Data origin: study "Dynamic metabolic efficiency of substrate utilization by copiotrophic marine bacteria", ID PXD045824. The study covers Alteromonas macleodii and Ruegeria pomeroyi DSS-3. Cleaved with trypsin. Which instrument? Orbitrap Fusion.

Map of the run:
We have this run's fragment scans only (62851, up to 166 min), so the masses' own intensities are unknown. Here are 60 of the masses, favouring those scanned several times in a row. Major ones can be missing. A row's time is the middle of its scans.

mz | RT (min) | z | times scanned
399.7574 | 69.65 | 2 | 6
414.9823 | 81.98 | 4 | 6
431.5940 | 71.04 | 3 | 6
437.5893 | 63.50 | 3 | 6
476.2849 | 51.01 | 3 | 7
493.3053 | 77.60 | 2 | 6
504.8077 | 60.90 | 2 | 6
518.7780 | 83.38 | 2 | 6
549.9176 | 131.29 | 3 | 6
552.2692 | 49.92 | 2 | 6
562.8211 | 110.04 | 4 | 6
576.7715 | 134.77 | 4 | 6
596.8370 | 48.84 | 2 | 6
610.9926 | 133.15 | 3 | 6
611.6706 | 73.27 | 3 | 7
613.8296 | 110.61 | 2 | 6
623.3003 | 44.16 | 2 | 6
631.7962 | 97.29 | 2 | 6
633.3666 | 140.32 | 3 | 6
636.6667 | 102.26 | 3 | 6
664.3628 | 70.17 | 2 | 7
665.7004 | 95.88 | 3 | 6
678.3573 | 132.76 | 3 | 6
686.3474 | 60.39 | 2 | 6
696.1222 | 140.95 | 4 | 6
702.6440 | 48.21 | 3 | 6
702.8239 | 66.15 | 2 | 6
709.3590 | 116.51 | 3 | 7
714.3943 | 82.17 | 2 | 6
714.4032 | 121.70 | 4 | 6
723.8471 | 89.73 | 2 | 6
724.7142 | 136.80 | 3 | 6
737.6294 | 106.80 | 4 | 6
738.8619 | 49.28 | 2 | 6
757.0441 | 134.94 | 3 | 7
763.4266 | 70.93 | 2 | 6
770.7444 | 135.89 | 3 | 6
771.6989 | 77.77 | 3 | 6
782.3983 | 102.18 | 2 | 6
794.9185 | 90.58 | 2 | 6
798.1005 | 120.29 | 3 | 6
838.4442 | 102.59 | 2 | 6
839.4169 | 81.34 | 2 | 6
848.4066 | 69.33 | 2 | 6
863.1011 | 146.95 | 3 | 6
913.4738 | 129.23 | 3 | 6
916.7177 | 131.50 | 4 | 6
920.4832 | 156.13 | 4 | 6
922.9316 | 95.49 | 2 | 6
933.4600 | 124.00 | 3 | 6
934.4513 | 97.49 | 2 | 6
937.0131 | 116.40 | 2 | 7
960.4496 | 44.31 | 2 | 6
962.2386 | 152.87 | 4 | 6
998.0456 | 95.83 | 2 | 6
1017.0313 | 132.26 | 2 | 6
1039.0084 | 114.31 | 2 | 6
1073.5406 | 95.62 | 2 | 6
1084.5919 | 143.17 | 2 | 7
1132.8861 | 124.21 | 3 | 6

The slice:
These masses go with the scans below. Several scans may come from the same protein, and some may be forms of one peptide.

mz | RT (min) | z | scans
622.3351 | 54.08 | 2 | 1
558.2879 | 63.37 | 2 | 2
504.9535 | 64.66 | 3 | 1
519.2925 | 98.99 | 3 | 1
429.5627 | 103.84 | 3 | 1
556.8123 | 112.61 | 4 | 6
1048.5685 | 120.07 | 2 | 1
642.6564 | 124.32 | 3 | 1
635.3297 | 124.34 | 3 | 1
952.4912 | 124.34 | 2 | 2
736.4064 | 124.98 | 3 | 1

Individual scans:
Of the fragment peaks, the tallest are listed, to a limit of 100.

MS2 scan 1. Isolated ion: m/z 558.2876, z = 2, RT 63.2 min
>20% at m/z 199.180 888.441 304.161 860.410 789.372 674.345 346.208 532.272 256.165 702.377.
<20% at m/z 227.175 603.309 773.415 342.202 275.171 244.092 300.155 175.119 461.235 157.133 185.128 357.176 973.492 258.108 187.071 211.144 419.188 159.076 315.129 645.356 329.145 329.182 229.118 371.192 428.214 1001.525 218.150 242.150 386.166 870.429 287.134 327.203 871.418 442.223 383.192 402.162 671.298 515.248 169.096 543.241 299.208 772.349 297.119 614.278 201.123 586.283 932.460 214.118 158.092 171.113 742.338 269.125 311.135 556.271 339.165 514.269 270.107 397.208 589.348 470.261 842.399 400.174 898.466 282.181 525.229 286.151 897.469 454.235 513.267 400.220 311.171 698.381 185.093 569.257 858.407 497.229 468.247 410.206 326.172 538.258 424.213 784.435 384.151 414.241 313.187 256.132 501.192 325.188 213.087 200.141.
ID: AALADAALDER (prob. 0.99)
Annotation: 158.092 = y1-NH3, 175.119 = y1, 256.165 = b3, 258.108 = internal-ADA, 286.151 = y2-H2O, 287.134 = y2-NH3, 299.208 = a4, 300.155 = internal-LAD, 304.161 = y2, 327.203 = b4, 329.145 = internal-ADAA, 371.192 = internal-ALAD, 402.162 = y3-NH3, 419.188 = y3, 513.267 = b6, 515.248 = y4-NH3, 532.272 = y4, 586.283 = y5-NH3, 603.309 = y5, 674.345 = y6, 772.349 = y7-NH3, 789.372 = y7, 842.399 = y8-H2O, 860.410 = y8, 973.492 = y9

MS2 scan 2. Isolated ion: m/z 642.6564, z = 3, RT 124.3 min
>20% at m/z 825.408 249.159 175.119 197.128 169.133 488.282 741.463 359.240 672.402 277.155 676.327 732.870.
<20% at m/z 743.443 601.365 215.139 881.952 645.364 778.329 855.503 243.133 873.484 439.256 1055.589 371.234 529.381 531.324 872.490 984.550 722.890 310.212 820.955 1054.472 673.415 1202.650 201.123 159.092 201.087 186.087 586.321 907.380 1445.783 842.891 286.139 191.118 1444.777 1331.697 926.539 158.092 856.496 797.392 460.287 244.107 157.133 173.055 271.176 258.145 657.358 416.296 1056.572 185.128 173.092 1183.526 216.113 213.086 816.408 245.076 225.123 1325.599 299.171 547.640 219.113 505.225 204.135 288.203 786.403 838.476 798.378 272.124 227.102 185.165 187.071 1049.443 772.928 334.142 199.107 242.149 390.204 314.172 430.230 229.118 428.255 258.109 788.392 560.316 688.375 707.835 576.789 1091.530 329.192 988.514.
ID: YLGQIAEAADEAAIEAIR plus a sodium ion in place of a proton (+21.982 Da), site not determined (prob. 0.90)
Annotation: 157.133 = internal-IA-CO, 158.092 = y1-NH3, 173.092 = internal-AE-CO, 175.119 = y1, 185.128 = internal-IA, 186.087 = internal-GQ, 201.087 = internal-AE, 215.139 = internal-IE-CO, 225.123 = internal-IE-H2O, 242.149 = internal-QI, 243.133 = internal-IE, 249.159 = a2, 271.176 = y2-NH3, 272.124 = internal-AEA, 277.155 = b2, 288.203 = y2, 299.171 = internal-LGQ, 314.172 = internal-IAE, 359.240 = y3, 488.282 = y4, 601.365 = y5, 672.402 = y6, 676.327 = y13^2+, 732.870 = y14^2+, 743.443 = y7, 788.392 = y15-NH3^2+, 816.408 = y16-H2O^2+, 825.408 = y16^2+, 872.490 = y8, 881.952 = y17^2+, 1054.472 = b10, 1183.526 = b11, 1325.599 = b13

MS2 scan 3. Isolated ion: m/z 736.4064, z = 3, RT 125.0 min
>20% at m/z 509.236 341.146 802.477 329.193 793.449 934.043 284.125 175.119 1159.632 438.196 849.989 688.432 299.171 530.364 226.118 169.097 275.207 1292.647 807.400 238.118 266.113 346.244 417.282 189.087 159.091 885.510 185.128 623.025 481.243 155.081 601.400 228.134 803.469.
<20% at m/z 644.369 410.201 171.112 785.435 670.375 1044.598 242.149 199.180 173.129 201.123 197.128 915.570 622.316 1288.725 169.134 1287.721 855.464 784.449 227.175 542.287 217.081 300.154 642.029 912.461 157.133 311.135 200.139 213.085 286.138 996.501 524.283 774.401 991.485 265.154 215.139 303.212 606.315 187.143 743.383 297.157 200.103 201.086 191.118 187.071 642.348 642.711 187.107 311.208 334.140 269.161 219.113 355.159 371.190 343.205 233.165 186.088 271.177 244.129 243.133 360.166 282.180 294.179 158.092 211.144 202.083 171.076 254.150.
ID: [-17.0265]-QTAGPALNALKDEINSALAAKK (prob. 0.99)
Annotation: 155.081 = internal-GP, 157.133 = internal-AL-CO, 158.092 = internal-NA-CO, 169.097 = internal-PA, 185.128 = internal-AL, 186.088 = internal-NA, 200.139 = internal-AK, 202.083 = internal-NS, 213.085 = b2, 215.139 = internal-EI-CO, 226.118 = internal-AGP, 228.134 = internal-LN, 243.133 = internal-EI, 244.129 = internal-KD, 266.113 = b3-H2O, 271.177 = internal-AAK, 275.207 = y2, 282.180 = internal-PAL, 284.125 = b3, 297.157 = internal-AGPA, 299.171 = internal-ALN, 341.146 = b4, 346.244 = y3, 410.201 = a5, 417.282 = y4, 438.196 = b5, 481.243 = a6, 509.236 = b6, 530.364 = y5, 601.400 = y6, 622.316 = b7, 642.029 = y19^3+, 644.369 = y12^2+, 688.432 = y7, 784.449 = y15-H2O^2+, 793.449 = y15^2+, 802.477 = y8, 807.400 = b9, 849.989 = y16^2+, 885.510 = y17^2+, 915.570 = y9, 934.043 = y18^2+, 1044.598 = y10, 1159.632 = y11, 1287.721 = y12, 1288.725 = y12 13C, 1292.647 = b13

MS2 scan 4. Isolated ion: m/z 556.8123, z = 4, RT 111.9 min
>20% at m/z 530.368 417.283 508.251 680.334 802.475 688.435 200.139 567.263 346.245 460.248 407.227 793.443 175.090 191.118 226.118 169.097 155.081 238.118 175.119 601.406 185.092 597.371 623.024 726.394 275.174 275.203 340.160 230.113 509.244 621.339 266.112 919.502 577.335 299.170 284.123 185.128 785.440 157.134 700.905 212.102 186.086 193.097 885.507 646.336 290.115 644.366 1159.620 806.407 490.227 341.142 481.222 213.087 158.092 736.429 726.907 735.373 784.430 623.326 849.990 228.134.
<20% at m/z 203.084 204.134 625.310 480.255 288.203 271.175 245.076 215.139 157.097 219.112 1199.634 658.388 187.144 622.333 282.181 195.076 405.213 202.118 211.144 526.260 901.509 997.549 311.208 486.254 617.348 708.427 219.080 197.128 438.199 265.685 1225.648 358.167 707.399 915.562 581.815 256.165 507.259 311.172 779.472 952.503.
Relative to scan 3, this peptide measures about 17.02 Da heavier. Shared peaks include scan 3's y7, y8, y9, y11, y12^2+, y15^2+, y16^2+ and y17^2+. Shifted by that mass: that scan's b2 to 230.113, b4 to 358.167, b6 to 526.260.
ID: QTAGPALNALKDEINSALAAKK (prob. 0.99)
Annotation: 155.081 = internal-GP, 157.134 = internal-AL-CO, 158.092 = internal-NA-CO, 169.097 = internal-PA, 185.128 = internal-AL, 186.086 = internal-NA, 200.139 = internal-AK, 202.118 = a2, 212.102 = b2-H2O, 213.087 = b2-NH3, 226.118 = internal-AGP, 228.134 = internal-LN, 230.113 = b2, 245.076 = internal-DE, 256.165 = internal-ALA, 265.685 = y5^2+, 271.175 = internal-AAK, 275.203 = y2, 282.181 = internal-PAL, 284.123 = b3-NH3, 299.170 = internal-ALN, 340.160 = b4-H2O, 341.142 = b4-NH3, 346.245 = y3, 358.167 = b4, 417.283 = y4, 438.199 = b5-NH3, 486.254 = internal-LKDE, 508.251 = b6-H2O, 526.260 = b6, 530.368 = y5, 581.815 = b12-H2O^2+, 601.406 = y6, 621.339 = b7-H2O, 623.024 = y18^3+, 644.366 = y12^2+, 646.336 = b13-H2O^2+, 688.435 = y7, 700.905 = y13^2+, 735.373 = b8-H2O, 736.429 = y14^2+, 784.430 = y15-H2O^2+, 785.440 = y8-NH3, 793.443 = y15^2+, 802.475 = y8, 806.407 = b9-H2O, 849.990 = y16^2+, 885.507 = y17^2+, 915.562 = y9, 919.502 = b10-H2O, 1159.620 = y11

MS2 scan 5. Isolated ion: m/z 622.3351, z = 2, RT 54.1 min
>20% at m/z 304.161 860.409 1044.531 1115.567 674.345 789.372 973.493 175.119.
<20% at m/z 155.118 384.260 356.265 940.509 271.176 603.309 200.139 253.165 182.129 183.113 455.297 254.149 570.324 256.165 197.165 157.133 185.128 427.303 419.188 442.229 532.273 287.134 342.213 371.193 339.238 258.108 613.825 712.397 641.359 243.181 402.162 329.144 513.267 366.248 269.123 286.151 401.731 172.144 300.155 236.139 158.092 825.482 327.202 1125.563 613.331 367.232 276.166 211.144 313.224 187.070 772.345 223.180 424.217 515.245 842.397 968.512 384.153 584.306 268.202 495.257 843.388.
Compared with scan 1, this peptide measures about 128.10 Da heavier. Shared peaks include scan 1's y2, y3, y4, y5, y6, y7, y8 and y9. Moved by the same mass: scan 1's b3 to 384.260 (b4 here), b4 to 455.297 (b5 here), b6 to 641.359 (b7 here).
ID: KAALADAALDER (prob. 0.99)
Annotation: 157.133 = internal-AL-CO, 158.092 = y1-NH3, 172.144 = a2, 175.119 = y1, 182.129 = b2-H2O, 183.113 = b2-NH3, 185.128 = internal-AL, 187.070 = internal-AD, 200.139 = b2, 243.181 = a3, 253.165 = b3-H2O, 254.149 = b3-NH3, 256.165 = internal-AAL, 258.108 = internal-ADA, 271.176 = b3, 286.151 = y2-H2O, 287.134 = y2-NH3, 300.155 = internal-LAD, 304.161 = y2, 327.202 = internal-AALA, 329.144 = internal-ADAA, 356.265 = a4, 366.248 = b4-H2O, 367.232 = b4-NH3, 371.193 = internal-ALAD, 384.260 = b4, 402.162 = y3-NH3, 419.188 = y3, 427.303 = a5, 455.297 = b5, 515.245 = y4-NH3, 532.273 = y4, 570.324 = b6, 603.309 = y5, 613.331 = parent-H2O^2+, 613.825 = parent-NH3^2+, 641.359 = b7, 674.345 = y6, 712.397 = b8, 772.345 = y7-NH3, 789.372 = y7, 825.482 = b9, 842.397 = y8-H2O, 843.388 = y8-NH3, 860.409 = y8, 940.509 = b10, 973.493 = y9, 1044.531 = y10, 1115.567 = y11

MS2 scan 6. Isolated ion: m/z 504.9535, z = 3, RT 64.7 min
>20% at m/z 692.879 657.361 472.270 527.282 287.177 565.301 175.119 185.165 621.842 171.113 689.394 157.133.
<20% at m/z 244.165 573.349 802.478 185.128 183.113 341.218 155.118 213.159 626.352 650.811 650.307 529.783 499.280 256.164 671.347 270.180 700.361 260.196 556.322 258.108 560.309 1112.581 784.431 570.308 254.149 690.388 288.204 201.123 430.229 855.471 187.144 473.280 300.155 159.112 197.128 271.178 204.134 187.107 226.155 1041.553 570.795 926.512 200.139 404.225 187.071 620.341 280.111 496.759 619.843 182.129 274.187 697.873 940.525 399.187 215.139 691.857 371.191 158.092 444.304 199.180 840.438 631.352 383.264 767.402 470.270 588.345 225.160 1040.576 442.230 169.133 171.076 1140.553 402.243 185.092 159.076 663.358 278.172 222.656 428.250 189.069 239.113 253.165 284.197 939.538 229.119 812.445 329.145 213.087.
Against scan 5, the neutral mass is about 269.18 Da heavier. Recurring here: that scan's b2, b3 and y1. Shifted by that mass: that scan's y2 to 573.349 (y4 here).
ID: KAALADAALDERLR (prob. 0.99)
Annotation: 157.133 = internal-AL-CO, 158.092 = y1-NH3, 159.076 = internal-AD-CO, 175.119 = y1, 182.129 = b2-H2O, 183.113 = b2-NH3, 185.128 = internal-AL, 187.071 = internal-AD, 200.139 = b2, 201.123 = internal-LD-CO, 222.656 = y3^2+, 229.119 = internal-LD, 253.165 = b3-H2O, 254.149 = b3-NH3, 256.164 = internal-AAL, 258.108 = internal-ADA, 271.178 = b3, 278.172 = y4-H2O^2+, 287.177 = y4^2+, 288.204 = y2, 300.155 = internal-LAD, 329.145 = internal-ADAA, 444.304 = y3, 472.270 = y8^2+, 499.280 = parent-NH3^3+, 529.783 = y9^2+, 556.322 = y4-NH3, 565.301 = y10^2+, 573.349 = y4, 621.842 = y11^2+, 657.361 = y12^2+, 671.347 = y5-NH3, 692.879 = y13^2+, 784.431 = y6-NH3, 855.471 = y7-NH3, 926.512 = y8-NH3, 1112.581 = y10-NH3
Further peaks fit a co-eluting peptide: VSSPTTHITALTGAR/3 at m/z 504.61, with 187.107 = b2, 371.191 = b4, 404.225 = y4, 588.345 = y6, 689.394 = y7, 802.478 = y8, 939.538 = y9

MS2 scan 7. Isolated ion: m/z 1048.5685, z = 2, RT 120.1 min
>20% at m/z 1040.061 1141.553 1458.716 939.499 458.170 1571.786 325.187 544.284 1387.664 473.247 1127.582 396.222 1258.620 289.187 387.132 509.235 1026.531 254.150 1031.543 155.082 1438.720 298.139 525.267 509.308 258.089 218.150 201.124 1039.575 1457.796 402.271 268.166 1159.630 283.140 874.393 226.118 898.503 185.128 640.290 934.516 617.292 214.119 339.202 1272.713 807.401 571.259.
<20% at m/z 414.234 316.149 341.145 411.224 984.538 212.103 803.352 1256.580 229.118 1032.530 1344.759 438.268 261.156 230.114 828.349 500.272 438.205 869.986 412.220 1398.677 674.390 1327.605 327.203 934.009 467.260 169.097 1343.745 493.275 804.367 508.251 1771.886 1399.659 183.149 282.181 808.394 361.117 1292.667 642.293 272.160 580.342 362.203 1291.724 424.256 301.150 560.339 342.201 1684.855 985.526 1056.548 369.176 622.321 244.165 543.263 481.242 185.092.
Compared with scan 4, this peptide measures about 128.10 Da lighter. Recurring here: scan 4's b2. Moved by the same mass: scan 4's y3 to 218.150 (y2 here), y4 to 289.187 (y3 here), y5 to 402.271 (y4 here), y7 to 560.339 (y6 here), y11 to 1031.543 (y10 here).
ID: QTAGPALNALKDEINSALAAK (prob. 0.99)
Annotation: 201.124 = y2-NH3, 212.103 = b2-H2O, 218.150 = y2, 226.118 = internal-AGP, 230.114 = b2, 272.160 = y3-NH3, 282.181 = internal-PAL, 283.140 = b3-H2O, 289.187 = y3, 301.150 = b3, 327.203 = internal-ALAA, 339.202 = internal-GPAL, 341.145 = b4-NH3, 396.222 = internal-PALN, 402.271 = y4, 467.260 = internal-PALNA, 508.251 = b6-H2O, 509.235 = b6-NH3, 560.339 = y6, 580.342 = internal-PALNAL, 622.321 = b7-NH3, 807.401 = b9-NH3, 869.986 = y17^2+, 898.503 = y18^2+, 934.009 = y19^2+, 934.516 = y19^2+ 13C, 984.538 = y20^2+, 1031.543 = y10, 1040.061 = parent-NH3^2+, 1159.630 = y11, 1272.713 = y12, 1343.745 = y13, 1344.759 = y13 13C, 1457.796 = y14

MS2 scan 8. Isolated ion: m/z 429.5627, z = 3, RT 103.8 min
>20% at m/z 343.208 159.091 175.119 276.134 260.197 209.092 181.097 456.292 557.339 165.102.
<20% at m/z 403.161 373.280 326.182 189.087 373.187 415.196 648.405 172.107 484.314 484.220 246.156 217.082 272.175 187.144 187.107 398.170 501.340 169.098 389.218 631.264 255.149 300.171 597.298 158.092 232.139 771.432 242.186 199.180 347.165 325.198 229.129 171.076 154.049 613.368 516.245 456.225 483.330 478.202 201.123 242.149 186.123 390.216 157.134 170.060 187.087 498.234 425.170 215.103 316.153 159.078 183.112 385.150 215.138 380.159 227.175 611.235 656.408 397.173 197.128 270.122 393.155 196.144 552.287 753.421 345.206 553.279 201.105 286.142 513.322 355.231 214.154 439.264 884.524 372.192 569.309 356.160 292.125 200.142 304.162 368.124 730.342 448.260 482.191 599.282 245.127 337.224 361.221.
ID: SEWLDVTLPAR (prob. 0.99)
Annotation: 158.092 = y1-NH3, 159.091 = imm(W), 169.098 = internal-PA, 172.107 = y3^2+, 175.119 = y1, 183.112 = internal-VT-H2O, 187.107 = internal-DV-CO, 187.144 = internal-TL-CO, 189.087 = a2, 197.128 = internal-TL-H2O, 201.123 = internal-VT, 215.103 = internal-DV, 215.138 = internal-TL, 217.082 = b2, 229.129 = y2-NH3, 246.156 = y2, 272.175 = internal-WL-CO, 300.171 = internal-WL, 316.153 = internal-DVT, 325.198 = y3-H2O, 326.182 = y3-NH3, 343.208 = y3, 385.150 = b3-H2O, 403.161 = b3, 415.196 = internal-WLD, 439.264 = y4-NH3, 456.292 = y4, 498.234 = b4-H2O, 516.245 = b4, 557.339 = y5, 656.408 = y6, 730.342 = b6, 753.421 = y7-H2O, 771.432 = y7, 884.524 = y8

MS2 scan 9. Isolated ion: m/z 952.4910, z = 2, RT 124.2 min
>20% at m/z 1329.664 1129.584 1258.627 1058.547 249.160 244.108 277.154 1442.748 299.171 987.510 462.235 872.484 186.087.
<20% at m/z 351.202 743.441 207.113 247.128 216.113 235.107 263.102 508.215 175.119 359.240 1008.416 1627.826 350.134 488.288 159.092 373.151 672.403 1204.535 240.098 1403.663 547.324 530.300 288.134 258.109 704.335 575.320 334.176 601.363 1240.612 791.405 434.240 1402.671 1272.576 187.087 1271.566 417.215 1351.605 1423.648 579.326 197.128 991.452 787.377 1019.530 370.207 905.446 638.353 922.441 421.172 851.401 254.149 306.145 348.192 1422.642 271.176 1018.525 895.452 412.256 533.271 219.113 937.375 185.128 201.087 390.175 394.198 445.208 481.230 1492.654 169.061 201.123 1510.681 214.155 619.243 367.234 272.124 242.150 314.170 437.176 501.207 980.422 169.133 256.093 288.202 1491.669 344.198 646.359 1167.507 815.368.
Relative to scan 2, the neutral mass is about 21.98 Da lighter. The peaks in common include that scan's y1, y2, y3, y4, y5, y6, y7 and y8.
ID: YLGQIAEAADEAAIEAIR (prob. 0.99)
Annotation: 175.119 = y1, 185.128 = internal-IA, 186.087 = internal-GQ, 201.087 = internal-AE, 214.155 = internal-QI-CO, 242.150 = internal-QI, 249.160 = a2, 258.109 = internal-AAD, 271.176 = y2-NH3, 272.124 = internal-AEA, 277.154 = b2, 288.202 = y2, 299.171 = internal-LGQ, 314.170 = internal-IAE, 334.176 = b3, 359.240 = y3, 370.207 = internal-GQIA, 412.256 = internal-LGQI, 434.240 = a4, 445.208 = b4-NH3, 462.235 = b4, 488.288 = y4, 547.324 = a5, 575.320 = b5, 601.363 = y5, 646.359 = b6, 672.403 = y6, 743.441 = y7, 872.484 = y8, 987.510 = y9, 1058.547 = y10, 1129.584 = y11, 1240.612 = y12-H2O, 1258.627 = y12, 1329.664 = y13, 1442.748 = y14, 1627.826 = y16
Further peaks fit a co-eluting peptide: GWEQPSDHAPVFASFDL/2 at m/z 951.94, with 244.108 = b2, 247.128 = y2, 373.151 = b3, 394.198 = y3, 481.230 = y4, 501.207 = b4, 895.452 = y8, 937.375 = b8, 1008.416 = b9, 1204.535 = b11, 1351.605 = b12, 1402.671 = y13, 1422.642 = b13

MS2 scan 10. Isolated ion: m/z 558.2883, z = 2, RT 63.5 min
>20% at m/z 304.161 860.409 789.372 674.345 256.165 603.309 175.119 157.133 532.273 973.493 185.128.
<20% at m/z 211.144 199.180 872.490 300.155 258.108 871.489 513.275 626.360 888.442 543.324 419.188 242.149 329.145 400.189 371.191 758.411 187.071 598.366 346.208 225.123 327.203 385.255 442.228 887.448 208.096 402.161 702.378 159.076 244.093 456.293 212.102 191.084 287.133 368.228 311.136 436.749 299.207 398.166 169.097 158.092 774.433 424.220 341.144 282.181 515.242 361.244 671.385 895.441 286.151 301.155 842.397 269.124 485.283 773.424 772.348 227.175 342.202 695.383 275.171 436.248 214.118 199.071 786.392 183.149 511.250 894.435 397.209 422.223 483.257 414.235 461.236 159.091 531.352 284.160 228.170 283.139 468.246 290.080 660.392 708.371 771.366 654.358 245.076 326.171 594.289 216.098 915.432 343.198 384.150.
The same precursor as scan 1 and at about the same time. Shared peaks include scan 1's y2, y3, y4, y5, y6, y7, y8 and y9.
ID: AALADAALDER (prob. 0.99)
Annotation: 157.133 = internal-AL-CO, 158.092 = y1-NH3, 159.076 = internal-AD-CO, 175.119 = y1, 185.128 = internal-AL, 187.071 = internal-AD, 228.170 = a3, 245.076 = internal-DE, 256.165 = b3, 258.108 = internal-ADA, 286.151 = y2-H2O, 287.133 = y2-NH3, 299.207 = a4, 300.155 = internal-LAD, 304.161 = y2, 327.203 = b4, 329.145 = internal-ADAA, 371.191 = internal-ALAD, 402.161 = y3-NH3, 414.235 = a5, 419.188 = y3, 424.220 = b5-H2O, 442.228 = b5, 515.242 = y4-NH3, 532.273 = y4, 603.309 = y5, 674.345 = y6, 771.366 = y7-H2O, 772.348 = y7-NH3, 789.372 = y7, 842.397 = y8-H2O, 860.409 = y8, 973.493 = y9
Further peaks fit a co-eluting peptide: LQPNEGITLK/2 at m/z 556.82, with 242.149 = b2, 361.244 = y3, 531.352 = y5, 660.392 = y6, 774.433 = y7, 871.489 = y8

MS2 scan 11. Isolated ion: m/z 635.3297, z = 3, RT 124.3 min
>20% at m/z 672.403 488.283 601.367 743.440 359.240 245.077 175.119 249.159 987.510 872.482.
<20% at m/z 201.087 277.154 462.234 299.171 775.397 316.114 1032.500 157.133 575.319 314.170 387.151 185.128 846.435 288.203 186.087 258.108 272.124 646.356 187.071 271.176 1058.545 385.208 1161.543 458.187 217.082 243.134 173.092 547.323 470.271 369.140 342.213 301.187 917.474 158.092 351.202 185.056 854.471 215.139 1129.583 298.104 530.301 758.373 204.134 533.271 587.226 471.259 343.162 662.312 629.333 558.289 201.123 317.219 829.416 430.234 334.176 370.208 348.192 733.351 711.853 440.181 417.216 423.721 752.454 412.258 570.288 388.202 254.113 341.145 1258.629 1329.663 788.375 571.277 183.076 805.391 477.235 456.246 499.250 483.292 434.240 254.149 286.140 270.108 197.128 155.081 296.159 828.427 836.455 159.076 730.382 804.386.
Same neutral mass as scan 9, at another charge and at about the same time. Shared peaks include scan 9's y6, y7, y8, y9, y10, y11, y12 and y13.
ID: YLGQIAEAADEAAIEAIR (prob. 0.99)
Annotation: 157.133 = internal-IA-CO, 158.092 = y1-NH3, 159.076 = internal-AD-CO, 173.092 = internal-AE-CO, 175.119 = y1, 183.076 = internal-AE-H2O, 185.128 = internal-IA, 186.087 = internal-GQ, 187.071 = internal-AD, 201.087 = internal-AE, 215.139 = internal-IE-CO, 217.082 = internal-DE-CO, 243.134 = internal-IE, 245.077 = internal-DE, 249.159 = a2, 254.113 = internal-AEA-H2O, 258.108 = internal-AAD, 271.176 = y2-NH3, 272.124 = internal-AEA, 277.154 = b2, 288.203 = y2, 296.159 = internal-IAE-H2O, 298.104 = internal-ADE-H2O, 299.171 = internal-LGQ, 301.187 = y5^2+, 314.170 = internal-IAE, 316.114 = internal-ADE, 334.176 = b3, 342.213 = y3-NH3, 343.162 = internal-AEAA, 359.240 = y3, 370.208 = internal-GQIA, 385.208 = internal-IAEA, 387.151 = internal-EAAD, 412.258 = internal-LGQI, 434.240 = a4, 462.234 = b4, 470.271 = y4-H2O, 471.259 = y4-NH3, 488.283 = y4, 547.323 = a5, 558.289 = b5-NH3, 575.319 = b5, 601.367 = y5, 646.356 = b6, 672.403 = y6, 743.440 = y7, 758.373 = b7-NH3, 775.397 = b7, 828.427 = b8-H2O, 829.416 = b8-NH3, 846.435 = b8, 854.471 = y8-H2O, 872.482 = y8, 917.474 = b9, 987.510 = y9, 1032.500 = b10, 1058.545 = y10, 1129.583 = y11, 1161.543 = b11, 1258.629 = y12, 1329.663 = y13

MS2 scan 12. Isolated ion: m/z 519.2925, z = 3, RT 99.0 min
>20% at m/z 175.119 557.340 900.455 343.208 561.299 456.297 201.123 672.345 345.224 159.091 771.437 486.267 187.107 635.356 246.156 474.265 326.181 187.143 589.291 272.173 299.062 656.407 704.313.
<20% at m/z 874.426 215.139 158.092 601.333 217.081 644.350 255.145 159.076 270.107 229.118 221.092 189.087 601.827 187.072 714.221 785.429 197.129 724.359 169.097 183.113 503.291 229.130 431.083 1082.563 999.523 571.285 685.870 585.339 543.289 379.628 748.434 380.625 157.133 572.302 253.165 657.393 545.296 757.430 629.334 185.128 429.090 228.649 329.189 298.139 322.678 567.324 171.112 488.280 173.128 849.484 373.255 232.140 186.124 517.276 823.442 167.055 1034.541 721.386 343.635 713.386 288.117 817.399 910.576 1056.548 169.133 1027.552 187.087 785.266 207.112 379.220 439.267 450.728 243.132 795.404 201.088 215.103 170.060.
Relative to scan 8, this peptide measures about 269.19 Da heavier. Shared peaks include scan 8's y1, y2, y3, y4, y5, y6 and y7. Shifted by that mass: that scan's b2 to 486.267 (b4 here), b3 to 672.345 (b5 here), b4 to 785.429 (b6 here), b6 to 999.523 (b8 here).
ID: LRSEWLDVTLPAR (prob. 0.99)
Annotation: 158.092 = y1-NH3, 159.091 = imm(W), 169.097 = internal-PA, 173.128 = internal-VT-CO, 175.119 = y1, 183.113 = internal-VT-H2O, 187.107 = internal-DV-CO, 187.143 = internal-TL-CO, 189.087 = internal-SE-CO, 197.129 = internal-TL-H2O, 201.123 = internal-VT, 215.103 = internal-DV, 215.139 = internal-TL, 217.081 = internal-SE, 228.649 = y4^2+, 229.118 = internal-LD, 229.130 = y2-NH3, 246.156 = y2, 253.165 = b2-NH3, 326.181 = y3-NH3, 343.208 = y3, 439.267 = y4-NH3, 450.728 = b7^2+, 456.297 = y4, 486.267 = b4, 557.340 = y5, 644.350 = a5, 656.407 = y6, 672.345 = b5, 757.430 = a6, 771.437 = y7, 785.429 = b6, 900.455 = b7, 999.523 = b8, 1082.563 = b9-H2O

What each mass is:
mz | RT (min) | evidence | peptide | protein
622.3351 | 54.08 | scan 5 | KAALADAALDER | pheS
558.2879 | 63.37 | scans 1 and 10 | AALADAALDER | pheS
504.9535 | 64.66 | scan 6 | KAALADAALDERLR | pheS
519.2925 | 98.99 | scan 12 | LRSEWLDVTLPAR | pheS
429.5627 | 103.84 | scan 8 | SEWLDVTLPAR | pheS
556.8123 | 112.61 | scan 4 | QTAGPALNALKDEINSALAAKK | pheS
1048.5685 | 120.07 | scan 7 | QTAGPALNALKDEINSALAAK | pheS
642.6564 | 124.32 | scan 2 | YLGQIAEAADEAAIEAIR + a sodium ion in place of a proton (+21.982 Da) (site open) | pheS
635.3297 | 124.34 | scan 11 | YLGQIAEAADEAAIEAIR | pheS
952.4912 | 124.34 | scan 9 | YLGQIAEAADEAAIEAIR | pheS
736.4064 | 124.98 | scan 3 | [-17.0265]-QTAGPALNALKDEINSALAAKK | pheS

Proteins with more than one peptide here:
- Scans 1, 2, 3, 4, 5, 6, 7, 8, 9, 10, 11 and 12: 8 peptides of Phenylalanine--tRNA ligase alpha subunit (pheS, Q5LMG9). These scans cover residues 8-25 and 51-96 of its 357 residues.